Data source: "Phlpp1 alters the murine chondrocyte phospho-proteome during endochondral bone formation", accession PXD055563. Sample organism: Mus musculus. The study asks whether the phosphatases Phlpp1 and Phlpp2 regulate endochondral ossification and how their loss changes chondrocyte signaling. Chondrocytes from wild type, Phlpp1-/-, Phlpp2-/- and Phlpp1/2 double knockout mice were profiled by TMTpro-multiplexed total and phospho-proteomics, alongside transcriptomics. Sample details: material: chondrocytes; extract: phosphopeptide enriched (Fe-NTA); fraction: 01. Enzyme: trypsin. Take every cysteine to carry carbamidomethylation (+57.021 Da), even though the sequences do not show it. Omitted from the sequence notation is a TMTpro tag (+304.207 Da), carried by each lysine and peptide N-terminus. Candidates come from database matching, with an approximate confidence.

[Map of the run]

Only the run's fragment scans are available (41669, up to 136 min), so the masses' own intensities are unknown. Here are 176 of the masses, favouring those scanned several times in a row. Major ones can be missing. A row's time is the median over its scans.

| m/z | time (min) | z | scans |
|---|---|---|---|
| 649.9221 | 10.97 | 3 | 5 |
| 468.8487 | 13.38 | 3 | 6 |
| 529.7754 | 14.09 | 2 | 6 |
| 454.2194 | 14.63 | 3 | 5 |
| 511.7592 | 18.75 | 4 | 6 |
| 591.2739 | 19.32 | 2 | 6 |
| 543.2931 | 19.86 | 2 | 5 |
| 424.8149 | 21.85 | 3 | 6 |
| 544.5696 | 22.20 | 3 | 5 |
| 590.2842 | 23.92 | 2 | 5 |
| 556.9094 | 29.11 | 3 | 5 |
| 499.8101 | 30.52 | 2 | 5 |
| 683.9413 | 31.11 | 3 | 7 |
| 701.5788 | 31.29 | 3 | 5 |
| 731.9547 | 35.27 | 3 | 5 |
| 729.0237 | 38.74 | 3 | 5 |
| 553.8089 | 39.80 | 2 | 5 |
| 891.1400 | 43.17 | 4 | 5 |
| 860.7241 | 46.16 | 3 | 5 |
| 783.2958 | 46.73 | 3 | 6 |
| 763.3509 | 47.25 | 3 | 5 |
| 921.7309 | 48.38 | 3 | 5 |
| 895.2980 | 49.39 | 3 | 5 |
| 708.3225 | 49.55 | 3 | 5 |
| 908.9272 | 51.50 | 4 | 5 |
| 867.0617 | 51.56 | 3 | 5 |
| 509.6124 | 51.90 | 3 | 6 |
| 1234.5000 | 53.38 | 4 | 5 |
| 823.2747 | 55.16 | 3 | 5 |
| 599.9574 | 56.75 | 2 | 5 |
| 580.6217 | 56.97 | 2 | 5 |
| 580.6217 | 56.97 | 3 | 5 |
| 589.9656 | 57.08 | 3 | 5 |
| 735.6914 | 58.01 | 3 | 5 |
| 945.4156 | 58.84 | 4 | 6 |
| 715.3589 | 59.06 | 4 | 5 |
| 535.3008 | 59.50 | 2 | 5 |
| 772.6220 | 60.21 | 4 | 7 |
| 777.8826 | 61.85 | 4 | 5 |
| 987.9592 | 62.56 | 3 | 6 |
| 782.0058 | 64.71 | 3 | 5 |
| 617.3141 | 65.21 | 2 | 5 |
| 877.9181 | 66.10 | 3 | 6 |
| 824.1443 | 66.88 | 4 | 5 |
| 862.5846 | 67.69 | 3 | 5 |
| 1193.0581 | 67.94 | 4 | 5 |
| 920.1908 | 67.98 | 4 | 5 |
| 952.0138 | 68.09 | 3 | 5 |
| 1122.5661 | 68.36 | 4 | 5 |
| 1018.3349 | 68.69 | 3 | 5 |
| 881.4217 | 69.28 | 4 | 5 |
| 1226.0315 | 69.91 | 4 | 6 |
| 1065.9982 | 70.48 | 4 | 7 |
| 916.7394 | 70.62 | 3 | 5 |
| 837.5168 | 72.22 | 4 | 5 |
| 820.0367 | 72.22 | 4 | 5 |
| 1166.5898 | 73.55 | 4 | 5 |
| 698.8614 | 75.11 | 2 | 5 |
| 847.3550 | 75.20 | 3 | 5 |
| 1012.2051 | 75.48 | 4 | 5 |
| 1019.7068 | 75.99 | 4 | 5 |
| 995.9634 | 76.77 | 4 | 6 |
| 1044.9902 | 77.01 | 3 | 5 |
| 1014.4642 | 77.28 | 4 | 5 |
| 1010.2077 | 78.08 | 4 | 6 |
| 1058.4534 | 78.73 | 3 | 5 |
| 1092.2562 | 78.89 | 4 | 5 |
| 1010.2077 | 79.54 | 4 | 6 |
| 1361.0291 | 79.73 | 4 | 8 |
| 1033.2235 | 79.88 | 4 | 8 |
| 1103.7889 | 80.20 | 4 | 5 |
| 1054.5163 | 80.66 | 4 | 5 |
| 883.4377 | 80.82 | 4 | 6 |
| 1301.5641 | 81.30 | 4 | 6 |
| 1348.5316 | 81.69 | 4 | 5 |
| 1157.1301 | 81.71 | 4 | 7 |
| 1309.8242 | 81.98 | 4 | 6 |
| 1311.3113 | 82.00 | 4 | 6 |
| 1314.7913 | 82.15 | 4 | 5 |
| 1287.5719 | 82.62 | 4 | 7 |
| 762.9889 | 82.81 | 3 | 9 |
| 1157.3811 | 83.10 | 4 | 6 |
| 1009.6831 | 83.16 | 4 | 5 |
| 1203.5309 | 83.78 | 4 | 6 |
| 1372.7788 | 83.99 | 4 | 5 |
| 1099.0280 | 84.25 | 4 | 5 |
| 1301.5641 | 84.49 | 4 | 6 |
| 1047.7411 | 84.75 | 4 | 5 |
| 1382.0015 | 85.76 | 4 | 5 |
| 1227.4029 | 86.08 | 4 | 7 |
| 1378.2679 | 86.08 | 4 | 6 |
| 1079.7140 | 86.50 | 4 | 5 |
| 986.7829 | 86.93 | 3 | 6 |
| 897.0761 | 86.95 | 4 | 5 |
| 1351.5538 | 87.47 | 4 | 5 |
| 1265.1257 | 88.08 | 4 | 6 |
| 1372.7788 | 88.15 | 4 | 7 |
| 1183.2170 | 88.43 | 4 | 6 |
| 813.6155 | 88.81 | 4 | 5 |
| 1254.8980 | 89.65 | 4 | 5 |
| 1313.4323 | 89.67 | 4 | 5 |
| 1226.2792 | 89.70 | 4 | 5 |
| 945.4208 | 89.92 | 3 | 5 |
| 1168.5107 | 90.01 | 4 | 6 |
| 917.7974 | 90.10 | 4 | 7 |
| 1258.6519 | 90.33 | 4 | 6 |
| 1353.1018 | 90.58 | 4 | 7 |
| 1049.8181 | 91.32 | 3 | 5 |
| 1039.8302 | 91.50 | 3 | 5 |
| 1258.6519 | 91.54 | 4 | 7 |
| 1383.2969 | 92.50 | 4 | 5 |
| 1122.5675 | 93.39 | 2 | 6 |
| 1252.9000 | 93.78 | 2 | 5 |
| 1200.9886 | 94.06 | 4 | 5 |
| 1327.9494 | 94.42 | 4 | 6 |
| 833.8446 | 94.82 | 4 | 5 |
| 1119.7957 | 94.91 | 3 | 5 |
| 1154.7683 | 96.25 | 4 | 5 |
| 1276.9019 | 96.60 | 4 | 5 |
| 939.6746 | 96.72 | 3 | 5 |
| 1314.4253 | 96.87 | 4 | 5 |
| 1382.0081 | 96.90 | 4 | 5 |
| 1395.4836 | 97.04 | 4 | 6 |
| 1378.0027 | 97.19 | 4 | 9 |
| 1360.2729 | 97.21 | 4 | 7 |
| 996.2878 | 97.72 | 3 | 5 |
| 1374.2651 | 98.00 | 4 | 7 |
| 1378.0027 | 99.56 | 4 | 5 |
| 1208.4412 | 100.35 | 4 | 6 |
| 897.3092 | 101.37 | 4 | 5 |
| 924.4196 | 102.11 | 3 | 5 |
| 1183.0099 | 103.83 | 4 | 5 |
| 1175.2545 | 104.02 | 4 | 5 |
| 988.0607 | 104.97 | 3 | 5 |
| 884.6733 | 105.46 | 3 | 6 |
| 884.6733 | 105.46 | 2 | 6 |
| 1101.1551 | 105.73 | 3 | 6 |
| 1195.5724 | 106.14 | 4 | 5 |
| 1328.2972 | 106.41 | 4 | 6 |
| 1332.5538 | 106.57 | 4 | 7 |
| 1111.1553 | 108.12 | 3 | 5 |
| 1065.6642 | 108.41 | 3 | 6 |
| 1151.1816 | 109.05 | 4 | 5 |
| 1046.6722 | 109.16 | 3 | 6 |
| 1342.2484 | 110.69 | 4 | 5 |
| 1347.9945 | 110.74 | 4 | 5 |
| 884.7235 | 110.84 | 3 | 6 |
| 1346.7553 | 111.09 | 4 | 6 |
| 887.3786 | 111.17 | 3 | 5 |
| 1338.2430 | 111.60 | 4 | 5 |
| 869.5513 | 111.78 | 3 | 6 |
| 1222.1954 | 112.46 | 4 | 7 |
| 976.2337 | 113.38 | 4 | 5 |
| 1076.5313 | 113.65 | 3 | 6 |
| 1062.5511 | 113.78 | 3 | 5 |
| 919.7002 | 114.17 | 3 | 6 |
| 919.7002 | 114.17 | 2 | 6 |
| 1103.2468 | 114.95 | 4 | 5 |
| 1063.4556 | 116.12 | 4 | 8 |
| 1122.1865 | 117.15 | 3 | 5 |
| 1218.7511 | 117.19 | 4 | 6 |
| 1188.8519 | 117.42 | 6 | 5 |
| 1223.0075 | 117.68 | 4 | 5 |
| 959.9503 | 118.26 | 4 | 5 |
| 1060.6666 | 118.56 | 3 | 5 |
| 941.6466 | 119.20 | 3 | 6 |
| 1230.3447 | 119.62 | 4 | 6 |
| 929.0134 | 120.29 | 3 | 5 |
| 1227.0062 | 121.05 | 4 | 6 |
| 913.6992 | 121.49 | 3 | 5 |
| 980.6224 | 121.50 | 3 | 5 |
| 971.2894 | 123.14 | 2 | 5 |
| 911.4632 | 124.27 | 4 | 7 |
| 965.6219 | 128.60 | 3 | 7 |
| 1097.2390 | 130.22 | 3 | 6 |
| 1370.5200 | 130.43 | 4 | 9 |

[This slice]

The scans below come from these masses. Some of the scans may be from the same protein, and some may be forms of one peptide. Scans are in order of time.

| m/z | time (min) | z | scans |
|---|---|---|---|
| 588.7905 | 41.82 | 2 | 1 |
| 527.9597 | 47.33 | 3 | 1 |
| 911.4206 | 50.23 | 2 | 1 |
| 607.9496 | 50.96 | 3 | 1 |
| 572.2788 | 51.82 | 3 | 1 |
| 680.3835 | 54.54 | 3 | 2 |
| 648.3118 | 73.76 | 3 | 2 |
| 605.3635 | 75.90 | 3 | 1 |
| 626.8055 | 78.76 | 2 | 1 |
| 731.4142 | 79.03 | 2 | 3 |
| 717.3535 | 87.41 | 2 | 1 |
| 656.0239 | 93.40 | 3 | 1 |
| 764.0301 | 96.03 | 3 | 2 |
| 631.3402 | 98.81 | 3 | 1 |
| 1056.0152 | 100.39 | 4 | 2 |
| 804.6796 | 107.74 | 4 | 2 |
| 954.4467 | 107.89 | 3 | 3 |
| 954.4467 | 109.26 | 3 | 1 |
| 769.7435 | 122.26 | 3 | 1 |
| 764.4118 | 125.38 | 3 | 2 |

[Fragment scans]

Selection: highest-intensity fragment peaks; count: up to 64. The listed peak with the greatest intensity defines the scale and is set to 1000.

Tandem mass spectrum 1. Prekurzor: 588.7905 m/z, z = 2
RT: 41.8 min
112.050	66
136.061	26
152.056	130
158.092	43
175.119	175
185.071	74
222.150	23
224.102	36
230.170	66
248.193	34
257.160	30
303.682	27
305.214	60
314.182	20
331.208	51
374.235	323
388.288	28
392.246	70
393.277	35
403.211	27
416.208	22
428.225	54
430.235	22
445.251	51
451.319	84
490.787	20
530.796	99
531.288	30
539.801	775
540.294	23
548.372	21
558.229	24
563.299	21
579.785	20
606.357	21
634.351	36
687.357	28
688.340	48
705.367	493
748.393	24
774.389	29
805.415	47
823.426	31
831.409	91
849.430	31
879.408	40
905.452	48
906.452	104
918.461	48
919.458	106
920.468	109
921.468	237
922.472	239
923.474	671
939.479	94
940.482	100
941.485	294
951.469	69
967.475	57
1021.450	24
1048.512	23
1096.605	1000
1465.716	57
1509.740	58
Proposed peptide: S(+79.97)PYNGVR
Confidence in the match: good, 95%
Protein: Cyclin-L1 (Ccnl1, Q52KE7)
Fragment ions: 158.092 [y1-NH3], 175.119 [y1], 257.160 [y2-NH3], 305.214 [cleaved tag], 314.182 [y3-NH3], 331.208 [y3], 428.225 [y4-NH3], 445.251 [y4], 539.801 [precursor-H3PO4^2+], 579.785 [precursor-H2O^2+], 634.351 [b3-H3PO4], 688.340 [y6-NH3], 705.367 [y6], 748.393 [b4-H3PO4], 805.415 [b5-H3PO4]

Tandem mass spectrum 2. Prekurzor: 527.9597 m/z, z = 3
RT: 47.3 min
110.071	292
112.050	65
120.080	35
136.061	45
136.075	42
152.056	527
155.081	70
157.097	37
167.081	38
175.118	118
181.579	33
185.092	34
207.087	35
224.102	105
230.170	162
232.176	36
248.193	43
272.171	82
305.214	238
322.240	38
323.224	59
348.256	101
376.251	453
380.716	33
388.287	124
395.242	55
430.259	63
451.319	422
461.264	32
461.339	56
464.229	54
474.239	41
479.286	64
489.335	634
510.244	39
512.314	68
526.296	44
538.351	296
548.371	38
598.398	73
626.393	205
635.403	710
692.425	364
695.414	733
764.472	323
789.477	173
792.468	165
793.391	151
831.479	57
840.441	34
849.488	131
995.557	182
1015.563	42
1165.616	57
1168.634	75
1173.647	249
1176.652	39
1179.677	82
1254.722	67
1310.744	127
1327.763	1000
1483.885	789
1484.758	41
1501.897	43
Proposed peptide: ALHS(+79.97)PGPSK
Confidence in the match: firm, 99%
Protein: RIKEN cDNA 2900026A02 gene (2900026A02Rik, A0A1B0GR85)
Fragment ions: 110.071 [Imm-H], 155.081 [PG internal], 157.097 [PS-CO internal], 167.081 [PS-H2O internal], 185.092 [PS internal], 305.214 [cleaved tag], 348.256 [a1], 376.251 [b1], 395.242 [y5^2+], 451.319 [y1], 461.339 [a2], 474.239 [b6^2+], 489.335 [b2], 538.351 [y2], 598.398 [a3], 626.393 [b3], 635.403 [y3], 692.425 [y4], 695.414 [b4-H3PO4], 789.477 [y5], 792.468 [b5-H3PO4], 793.391 [b4], 849.488 [b6-H3PO4], 995.557 [y7-H3PO4]

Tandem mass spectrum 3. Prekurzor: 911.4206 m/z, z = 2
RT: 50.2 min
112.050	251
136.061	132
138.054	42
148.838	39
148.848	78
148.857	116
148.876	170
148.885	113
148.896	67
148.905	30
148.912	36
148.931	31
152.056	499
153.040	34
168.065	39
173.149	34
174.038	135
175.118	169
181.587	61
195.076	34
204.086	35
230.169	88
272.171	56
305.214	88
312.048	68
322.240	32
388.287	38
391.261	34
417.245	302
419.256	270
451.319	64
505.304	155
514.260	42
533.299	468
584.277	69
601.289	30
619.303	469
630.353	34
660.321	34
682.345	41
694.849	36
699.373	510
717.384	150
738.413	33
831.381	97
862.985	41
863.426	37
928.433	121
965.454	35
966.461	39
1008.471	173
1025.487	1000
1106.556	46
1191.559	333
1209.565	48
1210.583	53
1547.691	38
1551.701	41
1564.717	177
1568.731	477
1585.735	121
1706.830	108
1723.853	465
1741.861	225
Proposed peptide: NNPS(+79.97)PPPDSDLER
Confidence in the match: firm, 99%
Protein: Protein phosphatase EYA1 (Eya1, P97767) (or a close relative)
Fragment ions: 175.118 [y1], 305.214 [cleaved tag], 391.261 [a1], 417.245 [y3], 419.256 [b1], 505.304 [a2], 514.260 [y4-H2O], 533.299 [b2], 601.289 [y5-H2O], 619.303 [y5], 630.353 [b3], 699.373 [b4-H3PO4], 831.381 [y7], 928.433 [y8], 1025.487 [y9], 1191.559 [y11-H3PO4]

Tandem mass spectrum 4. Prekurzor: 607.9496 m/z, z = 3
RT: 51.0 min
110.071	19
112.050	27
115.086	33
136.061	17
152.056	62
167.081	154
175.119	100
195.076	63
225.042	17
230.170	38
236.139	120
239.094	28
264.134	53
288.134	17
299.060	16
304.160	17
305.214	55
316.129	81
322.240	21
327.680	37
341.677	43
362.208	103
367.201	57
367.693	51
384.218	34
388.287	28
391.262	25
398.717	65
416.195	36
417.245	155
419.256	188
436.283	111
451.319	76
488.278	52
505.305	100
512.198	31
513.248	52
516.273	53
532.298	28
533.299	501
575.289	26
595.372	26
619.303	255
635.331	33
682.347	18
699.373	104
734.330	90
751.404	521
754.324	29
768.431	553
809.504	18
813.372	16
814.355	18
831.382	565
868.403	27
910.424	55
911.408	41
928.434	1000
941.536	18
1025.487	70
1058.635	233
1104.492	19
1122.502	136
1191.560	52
The same neutral mass as scan 3, at another charge. The peaks in common include that scan's b1, b2, y1, y3, y5, y7, y8 and y9.
Proposed peptide: NNPS(+79.97)PPPDSDLER
Confidence in the match: firm, 99%
Protein: Protein phosphatase EYA1 (Eya1, P97767) (or a close relative)
Fragment ions: 175.119 [y1], 304.160 [y2], 305.214 [cleaved tag], 391.262 [a1], 416.195 [y7^2+], 417.245 [y3], 419.256 [b1], 505.305 [a2], 512.198 [PPDSD internal], 513.248 [y9^2+], 516.273 [b2-NH3], 533.299 [b2], 575.289 [precursor-H3PO4^3+], 619.303 [y5], 699.373 [b4-H3PO4], 734.330 [y6], 813.372 [y7-H2O], 814.355 [y7-NH3], 831.382 [y7], 910.424 [y8-H2O], 911.408 [y8-NH3], 928.434 [y8], 1025.487 [y9], 1191.560 [y11-H3PO4]

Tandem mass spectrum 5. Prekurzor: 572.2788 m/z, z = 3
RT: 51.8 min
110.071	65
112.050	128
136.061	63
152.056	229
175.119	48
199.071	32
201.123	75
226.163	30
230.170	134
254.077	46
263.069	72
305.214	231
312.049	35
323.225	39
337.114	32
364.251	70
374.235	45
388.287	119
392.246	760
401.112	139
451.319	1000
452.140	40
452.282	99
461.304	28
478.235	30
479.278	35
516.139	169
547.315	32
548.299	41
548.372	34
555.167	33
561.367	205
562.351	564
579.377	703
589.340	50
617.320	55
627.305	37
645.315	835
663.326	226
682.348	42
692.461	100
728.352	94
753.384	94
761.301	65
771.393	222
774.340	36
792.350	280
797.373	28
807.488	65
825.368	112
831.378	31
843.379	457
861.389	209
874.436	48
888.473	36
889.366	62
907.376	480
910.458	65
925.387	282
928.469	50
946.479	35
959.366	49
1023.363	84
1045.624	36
Proposed peptide: SSS(+79.97)DM(+15.99)DLQK
Confidence in the match: good, 95%
Protein: SH3 domain-containing protein 19 (Sh3d19, Q91X43)
Fragment ions: 226.163 [y1^2+], 263.069 [DM(+15.99) internal], 305.214 [cleaved tag], 364.251 [a1], 392.246 [b1], 451.319 [y1], 479.278 [b2], 548.299 [b3-H3PO4], 561.367 [y2-H2O], 562.351 [y2-NH3], 579.377 [y2], 663.326 [b4-H3PO4], 692.461 [y3], 761.301 [b4], 807.488 [y4], 925.387 [b6-H3PO4], 959.366 [b6-CH4SO], 1023.363 [b6]

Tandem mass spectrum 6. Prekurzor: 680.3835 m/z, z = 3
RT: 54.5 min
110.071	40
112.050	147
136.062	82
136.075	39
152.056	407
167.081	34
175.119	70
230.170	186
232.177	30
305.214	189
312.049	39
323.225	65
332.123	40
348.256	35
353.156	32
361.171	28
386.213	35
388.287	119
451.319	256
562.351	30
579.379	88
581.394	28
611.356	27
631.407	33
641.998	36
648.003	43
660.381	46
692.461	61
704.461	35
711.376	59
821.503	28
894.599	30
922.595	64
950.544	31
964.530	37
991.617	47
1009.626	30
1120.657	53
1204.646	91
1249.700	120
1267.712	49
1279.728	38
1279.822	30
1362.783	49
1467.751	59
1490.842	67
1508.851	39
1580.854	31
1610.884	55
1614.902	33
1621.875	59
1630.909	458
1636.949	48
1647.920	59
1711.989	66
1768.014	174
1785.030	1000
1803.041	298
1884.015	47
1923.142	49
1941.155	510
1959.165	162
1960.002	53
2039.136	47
Proposed peptide: KGQS(+79.97)EEIQK
Confidence in the match: firm, 99%
Protein: Large ribosomal subunit protein eL24 (Rpl24, Q8BP67)
Fragment ions: 305.214 [cleaved tag], 451.319 [y1], 562.351 [y2-NH3], 579.379 [y2], 692.461 [y3], 821.503 [y4], 894.599 [a3], 922.595 [b3], 950.544 [y5], 991.617 [b4-H3PO4], 1120.657 [b5-H3PO4], 1204.646 [y8-H3PO4], 1249.700 [b6-H3PO4], 1362.783 [b7-H3PO4], 1490.842 [b8-H3PO4], 2039.136 [precursor]

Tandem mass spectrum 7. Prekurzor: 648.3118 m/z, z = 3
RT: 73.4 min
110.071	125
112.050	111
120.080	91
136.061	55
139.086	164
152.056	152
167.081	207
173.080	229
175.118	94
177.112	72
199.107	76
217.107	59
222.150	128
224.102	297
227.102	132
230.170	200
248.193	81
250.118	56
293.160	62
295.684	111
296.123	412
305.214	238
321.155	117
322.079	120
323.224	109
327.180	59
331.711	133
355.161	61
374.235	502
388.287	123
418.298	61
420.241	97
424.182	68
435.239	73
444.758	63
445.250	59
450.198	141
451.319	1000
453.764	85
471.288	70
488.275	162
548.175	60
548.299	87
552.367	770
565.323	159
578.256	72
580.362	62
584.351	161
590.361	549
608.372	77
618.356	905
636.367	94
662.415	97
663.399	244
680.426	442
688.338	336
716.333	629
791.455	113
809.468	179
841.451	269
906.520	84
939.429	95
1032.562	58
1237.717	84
Proposed peptide: S(+79.97)PFPGS(+79.97)PEQTK
Confidence in the match: firm, 99%
Protein: tRNA (guanine-N(7)-)-methyltransferase non-catalytic subunit WDR4 (Wdr4, Q9EP82)
Fragment ions: 120.080 [Imm-F], 199.107 [PE-CO internal], 227.102 [PE internal], 305.214 [cleaved tag], 322.079 [PGS(+79.97) internal], 331.711 [y3-H2O^2+], 355.161 [PEQ internal], 444.758 [y5-H2O^2+], 445.250 [y5-NH3^2+], 451.319 [y1], 453.764 [y5^2+], 471.288 [b2-H3PO4], 488.275 [y6-H3PO4^2+], 548.175 [PGS(+79.97)PE internal], 552.367 [y2], 618.356 [b3-H3PO4], 662.415 [y3-H2O], 663.399 [y3-NH3], 680.426 [y3], 688.338 [a3], 716.333 [b3], 791.455 [y4-H2O], 809.468 [y4], 906.520 [y5], 939.429 [b6-H3PO4], 1032.562 [y7-H3PO4]

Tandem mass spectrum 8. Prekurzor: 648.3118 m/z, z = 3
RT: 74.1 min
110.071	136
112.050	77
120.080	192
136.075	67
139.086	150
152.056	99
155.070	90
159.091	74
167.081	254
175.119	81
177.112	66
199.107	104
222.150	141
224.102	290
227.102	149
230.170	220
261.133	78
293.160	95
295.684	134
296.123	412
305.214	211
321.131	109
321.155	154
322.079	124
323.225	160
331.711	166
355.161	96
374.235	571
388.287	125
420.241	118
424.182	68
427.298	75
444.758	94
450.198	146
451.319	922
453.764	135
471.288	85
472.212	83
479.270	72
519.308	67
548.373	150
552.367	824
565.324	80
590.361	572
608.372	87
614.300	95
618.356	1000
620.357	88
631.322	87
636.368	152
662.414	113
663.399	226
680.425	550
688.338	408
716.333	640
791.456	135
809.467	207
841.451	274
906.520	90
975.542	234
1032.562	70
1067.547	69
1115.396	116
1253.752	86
The same precursor as scan 7. Shared peaks include that scan's b3, y1, y2, y3, y4, y5 and y5^2+.
Proposed peptide: S(+79.97)PFPGS(+79.97)PEQTK
Confidence in the match: firm, 99%
Protein: tRNA (guanine-N(7)-)-methyltransferase non-catalytic subunit WDR4 (Wdr4, Q9EP82)
Fragment ions: 120.080 [Imm-F], 199.107 [PE-CO internal], 227.102 [PE internal], 305.214 [cleaved tag], 322.079 [PGS(+79.97) internal], 331.711 [y3-H2O^2+], 355.161 [PEQ internal], 444.758 [y5-H2O^2+], 451.319 [y1], 453.764 [y5^2+], 471.288 [b2-H3PO4], 472.212 [b1], 552.367 [y2], 614.300 [y8^2+], 618.356 [b3-H3PO4], 662.414 [y3-H2O], 663.399 [y3-NH3], 680.425 [y3], 688.338 [a3], 716.333 [b3], 791.456 [y4-H2O], 809.467 [y4], 906.520 [y5], 975.542 [y6-H3PO4], 1032.562 [y7-H3PO4]

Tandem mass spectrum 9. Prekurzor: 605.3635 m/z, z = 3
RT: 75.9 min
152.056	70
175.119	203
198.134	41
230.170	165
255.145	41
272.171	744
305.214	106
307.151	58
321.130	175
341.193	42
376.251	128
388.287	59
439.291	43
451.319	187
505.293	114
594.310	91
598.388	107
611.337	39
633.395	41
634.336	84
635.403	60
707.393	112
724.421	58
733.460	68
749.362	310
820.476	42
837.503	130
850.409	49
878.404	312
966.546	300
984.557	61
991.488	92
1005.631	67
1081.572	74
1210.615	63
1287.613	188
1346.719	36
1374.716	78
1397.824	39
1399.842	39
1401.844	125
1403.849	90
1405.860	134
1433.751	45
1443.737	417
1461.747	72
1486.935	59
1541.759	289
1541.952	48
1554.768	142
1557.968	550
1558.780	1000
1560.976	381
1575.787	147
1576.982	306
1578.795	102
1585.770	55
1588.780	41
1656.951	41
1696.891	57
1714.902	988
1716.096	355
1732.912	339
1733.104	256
Proposed peptide: AKS(+79.97)QIFK
Confidence in the match: good, 90%
Protein: SH3 domain-containing protein 19 (Sh3d19, Q91X43)
Fragment ions: 305.214 [cleaved tag], 376.251 [b1], 439.291 [b3-H3PO4^2+], 451.319 [y1], 598.388 [y2], 633.395 [b6-H3PO4^2+], 1005.631 [b4-H3PO4], 1346.719 [b6-NH3]

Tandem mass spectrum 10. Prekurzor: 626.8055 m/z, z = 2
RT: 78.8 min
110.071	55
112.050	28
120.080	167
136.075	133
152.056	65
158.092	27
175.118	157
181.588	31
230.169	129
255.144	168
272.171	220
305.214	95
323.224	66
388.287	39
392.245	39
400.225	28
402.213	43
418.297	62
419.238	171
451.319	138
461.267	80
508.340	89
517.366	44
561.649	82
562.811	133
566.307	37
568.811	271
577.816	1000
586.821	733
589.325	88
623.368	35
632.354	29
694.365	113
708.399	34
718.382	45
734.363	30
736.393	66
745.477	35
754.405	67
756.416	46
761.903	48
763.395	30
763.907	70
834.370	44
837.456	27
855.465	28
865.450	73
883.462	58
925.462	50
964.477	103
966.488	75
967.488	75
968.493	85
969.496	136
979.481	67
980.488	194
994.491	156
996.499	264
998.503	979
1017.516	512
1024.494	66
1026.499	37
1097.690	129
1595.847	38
Proposed peptide: SS(+79.97)QFFPR
Confidence in the match: firm, 98%
Protein: F-BAR and double SH3 domains protein 2 (Fchsd2, Q3USJ8)
Fragment ions: 120.080 [Imm-F], 158.092 [y1-NH3], 175.118 [y1], 255.144 [y2-NH3], 272.171 [y2], 305.214 [cleaved tag], 392.245 [b1], 402.213 [y3-NH3], 419.238 [y3], 461.267 [b2-H3PO4], 566.307 [y4], 577.816 [precursor-H3PO4^2+], 589.325 [b3-H3PO4], 694.365 [y5], 736.393 [b4-H3PO4], 834.370 [b4], 883.462 [b5-H3PO4]

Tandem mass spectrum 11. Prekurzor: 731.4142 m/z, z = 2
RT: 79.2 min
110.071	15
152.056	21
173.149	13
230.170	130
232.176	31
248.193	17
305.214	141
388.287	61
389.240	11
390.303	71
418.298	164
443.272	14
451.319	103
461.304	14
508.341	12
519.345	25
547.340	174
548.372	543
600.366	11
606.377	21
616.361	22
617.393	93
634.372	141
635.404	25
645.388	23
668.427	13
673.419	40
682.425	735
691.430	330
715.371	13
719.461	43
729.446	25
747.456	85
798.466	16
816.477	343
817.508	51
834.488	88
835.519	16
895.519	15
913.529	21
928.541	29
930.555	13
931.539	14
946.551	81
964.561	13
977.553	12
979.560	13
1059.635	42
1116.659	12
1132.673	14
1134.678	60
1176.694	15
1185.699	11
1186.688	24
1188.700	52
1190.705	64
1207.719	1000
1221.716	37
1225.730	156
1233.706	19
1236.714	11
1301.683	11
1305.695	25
Proposed peptide: LESLS(+79.97)PK
Confidence in the match: firm, 99%
Protein: Btk-PH-domain binding protein (Mllt1, Q9ERL0)
Fragment ions: 305.214 [cleaved tag], 390.303 [a1], 418.298 [b1], 451.319 [y1], 519.345 [a2], 547.340 [b2], 548.372 [y2], 606.377 [a3], 616.361 [b3-H2O], 617.393 [y3-H3PO4], 634.372 [b3], 682.425 [precursor-H3PO4^2+], 715.371 [y3], 719.461 [a4], 729.446 [b4-H2O], 747.456 [b4], 816.477 [b5-H3PO4], 817.508 [y5-H3PO4], 913.529 [b6-H3PO4], 946.551 [y6-H3PO4]

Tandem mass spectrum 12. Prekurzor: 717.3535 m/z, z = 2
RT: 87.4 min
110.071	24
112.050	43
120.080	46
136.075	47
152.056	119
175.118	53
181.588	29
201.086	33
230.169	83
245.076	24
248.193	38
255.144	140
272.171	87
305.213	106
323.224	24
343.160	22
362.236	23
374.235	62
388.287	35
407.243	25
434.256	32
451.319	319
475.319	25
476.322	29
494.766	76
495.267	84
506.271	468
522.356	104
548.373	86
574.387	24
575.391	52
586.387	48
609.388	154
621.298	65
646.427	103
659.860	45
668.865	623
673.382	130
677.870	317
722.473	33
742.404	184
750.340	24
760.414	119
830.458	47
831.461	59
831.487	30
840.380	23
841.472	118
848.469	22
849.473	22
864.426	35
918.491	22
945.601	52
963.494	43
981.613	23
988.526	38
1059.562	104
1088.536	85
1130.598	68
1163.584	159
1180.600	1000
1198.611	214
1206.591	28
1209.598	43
Proposed peptide: S(+79.97)VLEDSFPR
Confidence in the match: firm, 99%
Protein: Interferon alpha/beta receptor 2 (Ifnar2, O35664)
Fragment ions: 120.080 [Imm-F], 175.118 [y1], 255.144 [y2-NH3], 272.171 [y2], 305.213 [cleaved tag], 506.271 [y4], 586.387 [b3-H3PO4], 621.298 [y5], 750.340 [y6], 830.458 [b5-H3PO4]

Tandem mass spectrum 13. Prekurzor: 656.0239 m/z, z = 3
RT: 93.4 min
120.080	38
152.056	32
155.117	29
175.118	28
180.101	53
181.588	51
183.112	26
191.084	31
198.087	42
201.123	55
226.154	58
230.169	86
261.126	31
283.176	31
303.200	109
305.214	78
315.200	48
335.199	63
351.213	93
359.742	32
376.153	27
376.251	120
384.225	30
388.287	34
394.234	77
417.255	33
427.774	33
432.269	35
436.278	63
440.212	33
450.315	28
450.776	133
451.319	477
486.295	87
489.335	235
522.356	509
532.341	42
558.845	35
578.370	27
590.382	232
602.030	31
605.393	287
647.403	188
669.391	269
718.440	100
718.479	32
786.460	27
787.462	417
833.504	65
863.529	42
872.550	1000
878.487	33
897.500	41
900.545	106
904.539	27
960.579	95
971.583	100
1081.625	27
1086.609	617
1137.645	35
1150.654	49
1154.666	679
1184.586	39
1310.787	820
Proposed peptide: AITGAS(+79.97)LADIM(+15.99)AK
Confidence in the match: firm, 99%
Protein: Large ribosomal subunit protein eL24 (Rpl24, Q8BP67)
Fragment ions: 261.126 [IM(+15.99) internal], 303.200 [y3-CH4SO^2+], 305.214 [cleaved tag], 335.199 [y3^2+], 376.153 [DIM(+15.99) internal], 376.251 [b1], 451.319 [y1], 489.335 [b2], 522.356 [y2], 590.382 [b3], 605.393 [y3-CH4SO], 647.403 [b4], 669.391 [y3], 718.440 [b5], 718.479 [y4-CH4SO], 787.462 [b6-H3PO4], 833.504 [y5-CH4SO], 897.500 [y5], 900.545 [b7-H3PO4], 904.539 [y6-CH4SO], 971.583 [b8-H3PO4], 1081.625 [y7], 1086.609 [b9-H3PO4], 1150.654 [y8-H3PO4], 1184.586 [b9]

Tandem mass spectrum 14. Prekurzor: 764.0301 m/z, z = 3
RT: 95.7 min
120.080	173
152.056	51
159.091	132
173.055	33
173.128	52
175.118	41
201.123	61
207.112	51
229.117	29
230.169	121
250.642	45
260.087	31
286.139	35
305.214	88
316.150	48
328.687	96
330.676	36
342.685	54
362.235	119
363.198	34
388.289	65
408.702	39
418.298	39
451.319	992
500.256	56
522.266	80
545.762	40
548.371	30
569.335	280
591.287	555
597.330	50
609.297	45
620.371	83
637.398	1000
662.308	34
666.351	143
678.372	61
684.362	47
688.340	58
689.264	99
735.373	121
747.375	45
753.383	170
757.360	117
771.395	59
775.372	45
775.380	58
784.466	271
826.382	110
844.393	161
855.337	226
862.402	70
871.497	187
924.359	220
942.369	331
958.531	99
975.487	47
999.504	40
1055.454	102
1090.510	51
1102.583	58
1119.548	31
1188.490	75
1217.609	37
Proposed peptide: GCS(+79.97)PSSLDGSSSFWK
Confidence in the match: firm, 98%
Protein: Protein TASOR 2 (Tasor2, Q5DTT3)
Fragment ions: 120.080 [Imm-F], 159.091 [Imm-W], 173.055 [DG internal], 173.128 [SL-CO internal], 201.123 [SL internal], 229.117 [LD internal], 260.087 [DGS internal], 286.139 [LDG internal], 305.214 [cleaved tag], 316.150 [SLD internal], 362.235 [b1], 451.319 [y1], 522.266 [b2], 591.287 [b3-H3PO4], 620.371 [y2-NH3], 637.398 [y2], 688.340 [b4-H3PO4], 689.264 [b3], 775.372 [b5-H3PO4], 784.466 [y3], 855.337 [b5-H2O], 862.402 [b6-H3PO4], 871.497 [y4], 942.369 [b6-H2O], 958.531 [y5], 975.487 [b7-H3PO4], 1055.454 [b7-H2O], 1090.510 [b8-H3PO4], 1102.583 [y7], 1188.490 [b8], 1217.609 [y8]

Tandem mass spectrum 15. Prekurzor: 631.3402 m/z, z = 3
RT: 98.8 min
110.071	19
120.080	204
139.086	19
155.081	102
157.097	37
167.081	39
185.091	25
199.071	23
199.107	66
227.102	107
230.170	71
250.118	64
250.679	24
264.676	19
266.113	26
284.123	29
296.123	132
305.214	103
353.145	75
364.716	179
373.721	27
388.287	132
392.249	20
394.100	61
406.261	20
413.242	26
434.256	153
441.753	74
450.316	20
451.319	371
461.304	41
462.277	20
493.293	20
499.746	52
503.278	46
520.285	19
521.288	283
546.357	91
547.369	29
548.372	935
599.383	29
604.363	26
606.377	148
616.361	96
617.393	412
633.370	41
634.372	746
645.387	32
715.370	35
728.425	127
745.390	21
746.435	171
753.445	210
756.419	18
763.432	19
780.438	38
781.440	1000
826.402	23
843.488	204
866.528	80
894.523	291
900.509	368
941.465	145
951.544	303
Proposed peptide: ESLFLGPES(+79.97)PK
Confidence in the match: firm, 99%
Protein: Protein TASOR 2 (Tasor2, Q5DTT3)
Fragment ions: 120.080 [Imm-F], 155.081 [GP internal], 199.107 [PE-CO internal], 227.102 [PE internal], 266.113 [GPE-H2O internal], 284.123 [GPE internal], 305.214 [cleaved tag], 373.721 [y4-H3PO4^2+], 394.100 [PES(+79.97) internal], 406.261 [a1], 434.256 [b1], 451.319 [y1], 493.293 [a2], 499.746 [y6^2+], 503.278 [b2-H2O], 521.288 [b2], 548.372 [y2], 606.377 [a3], 616.361 [b3-H2O], 617.393 [y3-H3PO4], 634.372 [b3], 715.370 [y3], 746.435 [y4-H3PO4], 753.445 [a4], 763.432 [b4-H2O], 781.440 [b4], 826.402 [y4-H2O], 843.488 [y5-H3PO4], 866.528 [a5], 894.523 [b5], 900.509 [y6-H3PO4], 941.465 [y5], 951.544 [b6]

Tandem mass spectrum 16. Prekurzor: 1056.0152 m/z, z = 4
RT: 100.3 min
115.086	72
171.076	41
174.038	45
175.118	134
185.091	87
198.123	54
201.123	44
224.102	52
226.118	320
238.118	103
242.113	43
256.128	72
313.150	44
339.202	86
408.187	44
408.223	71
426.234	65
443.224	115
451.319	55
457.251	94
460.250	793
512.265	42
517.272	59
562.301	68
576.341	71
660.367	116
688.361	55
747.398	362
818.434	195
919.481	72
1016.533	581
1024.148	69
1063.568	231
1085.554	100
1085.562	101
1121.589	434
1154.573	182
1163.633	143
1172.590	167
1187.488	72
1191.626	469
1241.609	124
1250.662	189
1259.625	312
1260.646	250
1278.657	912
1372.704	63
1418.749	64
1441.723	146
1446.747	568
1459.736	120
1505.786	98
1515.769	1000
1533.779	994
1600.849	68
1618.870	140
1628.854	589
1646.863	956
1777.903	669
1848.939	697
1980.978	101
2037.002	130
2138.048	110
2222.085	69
Proposed peptide: RDISASEGASPASLMAMGTTSPQLSLSSS(+79.97)PTASVTPSTR
Confidence in the match: good, 95%
Protein: Cytospin-A (Specc1l, Q2KN98)
Fragment ions: 175.118 [y1], 185.091 [SP internal], 198.123 [PQ-CO internal], 201.123 [IS internal], 226.118 [PQ internal], 238.118 [ASP-H2O internal], 256.128 [ASP internal], 313.150 [SPQ internal], 339.202 [PQL internal], 426.234 [SPQL internal], 443.224 [y4-NH3], 460.250 [y4], 576.341 [b2], 660.367 [y6], 688.361 [b11^2+], 747.398 [y7], 818.434 [y8], 919.481 [y9], 1016.533 [y10], 1063.568 [b7], 1085.562 [y11-H3PO4], 1163.633 [a9], 1172.590 [y12-H3PO4], 1191.626 [b9], 1250.662 [a10], 1259.625 [y13-H3PO4], 1260.646 [b10-H2O], 1278.657 [b10], 1372.704 [y14-H3PO4], 1418.749 [a12], 1446.747 [b12], 1459.736 [y15-H3PO4], 1505.786 [a13], 1515.769 [b13-H2O], 1533.779 [b13], 1618.870 [a14], 1628.854 [b14-H2O], 1646.863 [b14], 1777.903 [b15], 1848.939 [b16], 2037.002 [b18], 2138.048 [b19], 2222.085 [b20-NH3]

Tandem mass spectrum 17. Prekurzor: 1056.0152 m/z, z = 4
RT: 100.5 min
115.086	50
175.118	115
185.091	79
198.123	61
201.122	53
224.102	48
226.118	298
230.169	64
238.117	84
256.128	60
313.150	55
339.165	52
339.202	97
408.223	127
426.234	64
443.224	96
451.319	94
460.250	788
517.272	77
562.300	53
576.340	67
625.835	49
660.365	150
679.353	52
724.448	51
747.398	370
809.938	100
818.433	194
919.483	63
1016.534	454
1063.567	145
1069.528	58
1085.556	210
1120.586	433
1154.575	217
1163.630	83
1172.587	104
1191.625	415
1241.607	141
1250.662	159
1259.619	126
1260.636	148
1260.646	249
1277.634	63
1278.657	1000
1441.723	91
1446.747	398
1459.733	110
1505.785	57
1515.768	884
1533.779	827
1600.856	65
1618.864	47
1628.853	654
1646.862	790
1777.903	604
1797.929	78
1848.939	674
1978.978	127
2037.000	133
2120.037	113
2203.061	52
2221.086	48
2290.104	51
Same precursor as scan 16 and at about the same time. Shared peaks include that scan's b18, y1, y4, y6, y7, y8, y9 and y10.
Proposed peptide: RDISASEGASPASLMAMGTTSPQLSLSSS(+79.97)PTASVTPSTR
Confidence in the match: good, 95%
Protein: Cytospin-A (Specc1l, Q2KN98)
Fragment ions: 175.118 [y1], 185.091 [SP internal], 198.123 [PQ-CO internal], 201.122 [IS internal], 226.118 [PQ internal], 238.117 [ASP-H2O internal], 256.128 [ASP internal], 313.150 [SPQ internal], 339.202 [PQL internal], 426.234 [SPQL internal], 443.224 [y4-NH3], 460.250 [y4], 576.340 [b2], 660.365 [y6], 679.353 [b11-H2O^2+], 747.398 [y7], 818.433 [y8], 919.483 [y9], 1016.534 [y10], 1063.567 [b7], 1069.528 [b19^2+], 1085.556 [y11-H3PO4], 1120.586 [b8], 1163.630 [a9], 1172.587 [y12-H3PO4], 1191.625 [b9], 1250.662 [a10], 1259.619 [y13-H3PO4], 1260.646 [b10-H2O], 1278.657 [b10], 1446.747 [b12], 1459.733 [y15-H3PO4], 1505.785 [a13], 1515.768 [b13-H2O], 1533.779 [b13], 1618.864 [a14], 1628.853 [b14-H2O], 1646.862 [b14], 1777.903 [b15], 1797.929 [y18-H3PO4], 1848.939 [b16], 2037.000 [b18], 2120.037 [b19-H2O], 2221.086 [b20-H2O]

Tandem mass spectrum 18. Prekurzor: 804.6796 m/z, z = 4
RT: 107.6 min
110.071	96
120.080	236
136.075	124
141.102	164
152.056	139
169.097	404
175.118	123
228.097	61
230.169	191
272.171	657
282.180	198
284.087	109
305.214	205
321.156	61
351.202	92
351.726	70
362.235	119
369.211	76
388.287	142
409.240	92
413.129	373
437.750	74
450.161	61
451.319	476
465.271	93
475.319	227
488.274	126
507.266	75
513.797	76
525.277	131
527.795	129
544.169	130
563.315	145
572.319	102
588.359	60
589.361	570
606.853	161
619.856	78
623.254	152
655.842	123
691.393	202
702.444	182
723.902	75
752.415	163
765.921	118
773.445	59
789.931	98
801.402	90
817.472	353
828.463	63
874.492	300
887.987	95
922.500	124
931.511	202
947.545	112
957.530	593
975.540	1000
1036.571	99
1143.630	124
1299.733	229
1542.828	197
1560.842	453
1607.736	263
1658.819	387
Proposed peptide: GLNLDGTPALSTLGGFSPASKPSS(+79.97)PR
Confidence in the match: good, 90%
Alternative assignments: GLNLDGTPALSTLGGFSPASKPS(+79.97)SPR - speculative, 10%
Too few site-determining ions to place the modification firmly.
Protein: Cyclin-L1 (Ccnl1, Q52KE7)
Fragment ions, taking the likeliest candidate: 120.080 [Imm-F], 141.102 [PA-CO internal], 169.097 [PA internal], 175.118 [y1], 272.171 [y2], 282.180 [PAL internal], 305.214 [cleaved tag], 362.235 [b1], 369.211 [PALS internal], 475.319 [b2], 525.277 [y5-H3PO4], 589.361 [b3], 606.853 [y9-H3PO4^2+], 623.254 [y5], 655.842 [y9^2+], 702.444 [b4], 723.902 [y11-H3PO4^2+], 752.415 [y12-H3PO4^2+], 801.402 [y12^2+], 817.472 [b5], 874.492 [b6], 887.987 [y15-H3PO4^2+], 931.511 [y16-H3PO4^2+], 947.545 [a7], 957.530 [b7-H2O], 975.540 [b7], 1143.630 [b9], 1299.733 [y10-H3PO4], 1560.842 [y13-H3PO4], 1658.819 [y13]

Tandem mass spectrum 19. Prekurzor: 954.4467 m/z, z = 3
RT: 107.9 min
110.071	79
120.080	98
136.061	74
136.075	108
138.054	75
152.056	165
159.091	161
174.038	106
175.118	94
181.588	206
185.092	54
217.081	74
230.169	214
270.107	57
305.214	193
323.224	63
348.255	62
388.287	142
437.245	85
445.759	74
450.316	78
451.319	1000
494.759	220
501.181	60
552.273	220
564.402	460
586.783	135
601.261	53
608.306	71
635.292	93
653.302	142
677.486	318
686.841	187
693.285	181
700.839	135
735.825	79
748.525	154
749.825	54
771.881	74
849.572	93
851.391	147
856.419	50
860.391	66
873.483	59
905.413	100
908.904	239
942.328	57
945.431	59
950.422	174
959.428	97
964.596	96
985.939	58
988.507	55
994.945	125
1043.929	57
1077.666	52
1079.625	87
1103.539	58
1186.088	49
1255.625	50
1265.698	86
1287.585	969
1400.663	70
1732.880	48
Proposed peptide: RGTGQS(+79.97)DDS(+79.97)DIWDDTALIK
Confidence in the match: good, 85%
Alternative assignments: RGT(+79.97)GQSDDS(+79.97)DIWDDTALIK - speculative, 10%
Too few site-determining ions to place the modification firmly.
Protein: Survival motor neuron protein (Smn1, P97801)
Fragment ions, taking the likeliest candidate: 159.091 [Imm-W], 305.214 [cleaved tag], 437.245 [b6-H3PO4^2+], 451.319 [y1], 494.759 [b7-H3PO4^2+], 552.273 [b8-H3PO4^2+], 564.402 [y2], 601.261 [b8^2+], 677.486 [y3], 693.285 [b10-H3PO4^2+], 748.525 [y4], 749.825 [b11-H3PO4^2+], 849.572 [y5], 873.483 [b6-H3PO4], 964.596 [y6], 988.507 [b7-H3PO4], 1043.929 [b16-H3PO4^2+], 1079.625 [y7], 1103.539 [b8-H3PO4], 1265.698 [y8]

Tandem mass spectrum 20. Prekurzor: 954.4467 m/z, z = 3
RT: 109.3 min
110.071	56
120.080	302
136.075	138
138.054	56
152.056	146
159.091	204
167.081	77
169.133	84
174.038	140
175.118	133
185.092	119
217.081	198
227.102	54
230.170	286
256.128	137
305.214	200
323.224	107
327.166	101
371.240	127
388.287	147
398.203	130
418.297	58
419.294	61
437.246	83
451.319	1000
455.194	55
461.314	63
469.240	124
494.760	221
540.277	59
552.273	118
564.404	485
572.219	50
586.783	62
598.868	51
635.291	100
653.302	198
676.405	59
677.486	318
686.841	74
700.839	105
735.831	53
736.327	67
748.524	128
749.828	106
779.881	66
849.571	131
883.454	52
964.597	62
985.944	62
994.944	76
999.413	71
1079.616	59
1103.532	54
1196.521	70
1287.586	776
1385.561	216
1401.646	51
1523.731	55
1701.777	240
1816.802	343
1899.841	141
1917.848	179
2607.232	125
The same precursor as scan 19. Recurring here: that scan's y1, y2, y3, y4, y5, y6 and y7.
Proposed peptide: RGTGQS(+79.97)DDS(+79.97)DIWDDTALIK
Confidence in the match: firm, 98%
Protein: Survival motor neuron protein (Smn1, P97801)
Fragment ions: 159.091 [Imm-W], 305.214 [cleaved tag], 437.246 [b6-H3PO4^2+], 451.319 [y1], 461.314 [b1], 494.760 [b7-H3PO4^2+], 552.273 [b8-H3PO4^2+], 564.404 [y2], 676.405 [b4], 677.486 [y3], 748.524 [y4], 749.828 [b11-H3PO4^2+], 849.571 [y5], 964.597 [y6], 1079.616 [y7], 1103.532 [b8-H3PO4], 1385.561 [b10-H3PO4]

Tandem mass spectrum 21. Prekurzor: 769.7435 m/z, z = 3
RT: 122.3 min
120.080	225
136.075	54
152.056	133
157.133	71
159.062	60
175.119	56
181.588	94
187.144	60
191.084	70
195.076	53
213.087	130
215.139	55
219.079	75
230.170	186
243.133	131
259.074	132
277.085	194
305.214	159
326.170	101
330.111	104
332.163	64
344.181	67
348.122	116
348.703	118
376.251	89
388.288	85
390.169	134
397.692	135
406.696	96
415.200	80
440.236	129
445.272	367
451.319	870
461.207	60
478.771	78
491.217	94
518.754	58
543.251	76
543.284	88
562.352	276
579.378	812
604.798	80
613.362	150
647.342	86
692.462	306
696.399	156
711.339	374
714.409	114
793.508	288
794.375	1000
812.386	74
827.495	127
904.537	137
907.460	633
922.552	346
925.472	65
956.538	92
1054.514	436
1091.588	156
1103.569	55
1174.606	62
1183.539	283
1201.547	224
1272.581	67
Proposed peptide: AS(+79.97)PATIEM(+15.99)AIETLQK
Confidence in the match: firm, 99%
Protein: Transcription factor RFX3 (Rfx3, P48381)
Fragment ions: 187.144 [TI-CO internal], 191.084 [M(+15.99)A-CO internal], 215.139 [TI internal], 219.079 [M(+15.99)A internal], 243.133 [IE internal], 259.074 [EM(+15.99)-H2O internal], 277.085 [EM(+15.99) internal], 305.214 [cleaved tag], 326.170 [TIE-H2O internal], 330.111 [EM(+15.99)A-H2O internal], 332.163 [M(+15.99)AI internal], 344.181 [TIE internal], 348.122 [EM(+15.99)A internal], 376.251 [b1], 390.169 [IEM(+15.99) internal], 445.272 [b2-H3PO4], 451.319 [y1], 461.207 [IEM(+15.99)A internal], 491.217 [TIEM(+15.99) internal], 543.251 [b2], 562.352 [y2-NH3], 579.378 [y2], 613.362 [b4-H3PO4], 692.462 [y3], 711.339 [b4], 714.409 [b5-H3PO4], 793.508 [y4], 794.375 [b5-H2O], 812.386 [b5], 827.495 [b6-H3PO4], 904.537 [y5-H2O], 907.460 [b6-H2O], 922.552 [y5], 925.472 [b6], 956.538 [b7-H3PO4], 1054.514 [b7], 1103.569 [b8-H3PO4], 1174.606 [b9-H3PO4], 1183.539 [b8-H2O], 1201.547 [b8], 1272.581 [b9]

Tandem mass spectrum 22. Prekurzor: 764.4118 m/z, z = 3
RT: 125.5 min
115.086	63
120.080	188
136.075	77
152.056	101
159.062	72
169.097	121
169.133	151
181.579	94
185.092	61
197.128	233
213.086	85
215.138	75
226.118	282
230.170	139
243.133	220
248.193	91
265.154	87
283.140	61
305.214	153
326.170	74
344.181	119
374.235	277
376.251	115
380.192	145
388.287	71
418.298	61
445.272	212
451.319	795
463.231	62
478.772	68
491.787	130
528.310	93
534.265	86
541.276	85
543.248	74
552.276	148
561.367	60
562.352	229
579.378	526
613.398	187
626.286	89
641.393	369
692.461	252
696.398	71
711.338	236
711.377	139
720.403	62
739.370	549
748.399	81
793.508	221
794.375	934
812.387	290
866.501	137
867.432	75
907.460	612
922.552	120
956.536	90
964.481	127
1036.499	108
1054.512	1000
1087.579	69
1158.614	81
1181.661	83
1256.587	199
Compared with scan 21, the neutral mass is about 16.00 Da lighter. The peaks in common include scan 21's b4, b5, b7, y1, y2, y3, y4 and y5. Shifted by that mass: that scan's b9 to 1256.587.
Proposed peptide: AS(+79.97)PATIEMAIETLQK
Confidence in the match: firm, 99%
Protein: Transcription factor RFX3 (Rfx3, P48381)
Fragment ions: 169.097 [PA internal], 197.128 [TI-H2O internal], 215.138 [TI internal], 243.133 [IE internal], 305.214 [cleaved tag], 326.170 [TIE-H2O internal], 344.181 [TIE internal], 376.251 [b1], 445.272 [b2-H3PO4], 451.319 [y1], 543.248 [b2], 561.367 [y2-H2O], 562.352 [y2-NH3], 579.378 [y2], 692.461 [y3], 711.338 [b4], 793.508 [y4], 794.375 [b5-H2O], 812.387 [b5], 907.460 [b6-H2O], 922.552 [y5], 956.536 [b7-H3PO4], 1036.499 [b7-H2O], 1054.512 [b7], 1087.579 [b8-H3PO4], 1158.614 [b9-H3PO4], 1256.587 [b9]

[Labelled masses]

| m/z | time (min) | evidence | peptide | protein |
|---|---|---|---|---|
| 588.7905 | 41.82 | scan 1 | S(+79.97)PYNGVR | Ccnl1 |
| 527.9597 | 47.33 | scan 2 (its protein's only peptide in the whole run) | ALHS(+79.97)PGPSK | RIKEN cDNA 2900026A02 gene (A0A1B0GR85) (rests on one peptide) |
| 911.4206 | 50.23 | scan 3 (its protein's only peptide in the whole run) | NNPS(+79.97)PPPDSDLER | Eya1 (or a close relative) (rests on one peptide) |
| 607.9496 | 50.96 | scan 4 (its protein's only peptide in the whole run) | NNPS(+79.97)PPPDSDLER | Eya1 (or a close relative) (rests on one peptide) |
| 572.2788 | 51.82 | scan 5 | SSS(+79.97)DM(+15.99)DLQK | Sh3d19 |
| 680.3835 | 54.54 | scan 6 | KGQS(+79.97)EEIQK | Rpl24 |
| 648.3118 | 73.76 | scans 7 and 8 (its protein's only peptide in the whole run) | S(+79.97)PFPGS(+79.97)PEQTK | Wdr4 (rests on one peptide) |
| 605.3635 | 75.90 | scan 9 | AKS(+79.97)QIFK | Sh3d19 |
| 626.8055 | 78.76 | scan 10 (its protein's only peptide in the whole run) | SS(+79.97)QFFPR | Fchsd2 (rests on one peptide) |
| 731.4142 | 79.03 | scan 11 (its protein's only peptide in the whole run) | LESLS(+79.97)PK | Mllt1 (rests on one peptide) |
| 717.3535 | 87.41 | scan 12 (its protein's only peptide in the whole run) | S(+79.97)VLEDSFPR | Ifnar2 (rests on one peptide) |
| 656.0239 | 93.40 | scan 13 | AITGAS(+79.97)LADIM(+15.99)AK | Rpl24 |
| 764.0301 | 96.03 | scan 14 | GCS(+79.97)PSSLDGSSSFWK | Tasor2 |
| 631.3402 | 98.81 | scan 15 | ESLFLGPES(+79.97)PK | Tasor2 |
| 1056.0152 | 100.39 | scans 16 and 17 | RDISASEGASPASLMAMGTTSPQLSLSSS(+79.97)PTASVTPSTR | Specc1l |
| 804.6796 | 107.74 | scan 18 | GLNLDGTPALSTLGGFSPASKPSS(+79.97)PR (site uncertain) | Ccnl1 |
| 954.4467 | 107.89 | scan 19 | RGTGQS(+79.97)DDS(+79.97)DIWDDTALIK (site uncertain) | Smn1 |
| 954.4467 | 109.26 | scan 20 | RGTGQS(+79.97)DDS(+79.97)DIWDDTALIK | Smn1 |
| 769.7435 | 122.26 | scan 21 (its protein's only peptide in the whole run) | AS(+79.97)PATIEM(+15.99)AIETLQK | Rfx3 (rests on one peptide) |
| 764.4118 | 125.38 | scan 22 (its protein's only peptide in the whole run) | AS(+79.97)PATIEMAIETLQK | Rfx3 (rests on one peptide) |

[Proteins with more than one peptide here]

- Scans 1 and 18: 2 peptides of Cyclin-L1 (Ccnl1, Q52KE7). These scans cover residues 325-350 and 380-386 of its 532 residues.
- Scans 5 and 9: 2 peptides of SH3 domain-containing protein 19 (Sh3d19, Q91X43). These scans cover residues 366-374 and 386-392 of its 789 residues.
- Scans 6 and 13: 2 peptides of Large ribosomal subunit protein eL24 (Rpl24, Q8BP67). These scans cover residues 61-69 and 81-93 of its 157 residues.
- Scans 14 and 15: 2 peptides of Protein TASOR 2 (Tasor2, Q5DTT3). These scans cover residues 1422-1432 and 2010-2024 of its 2382 residues.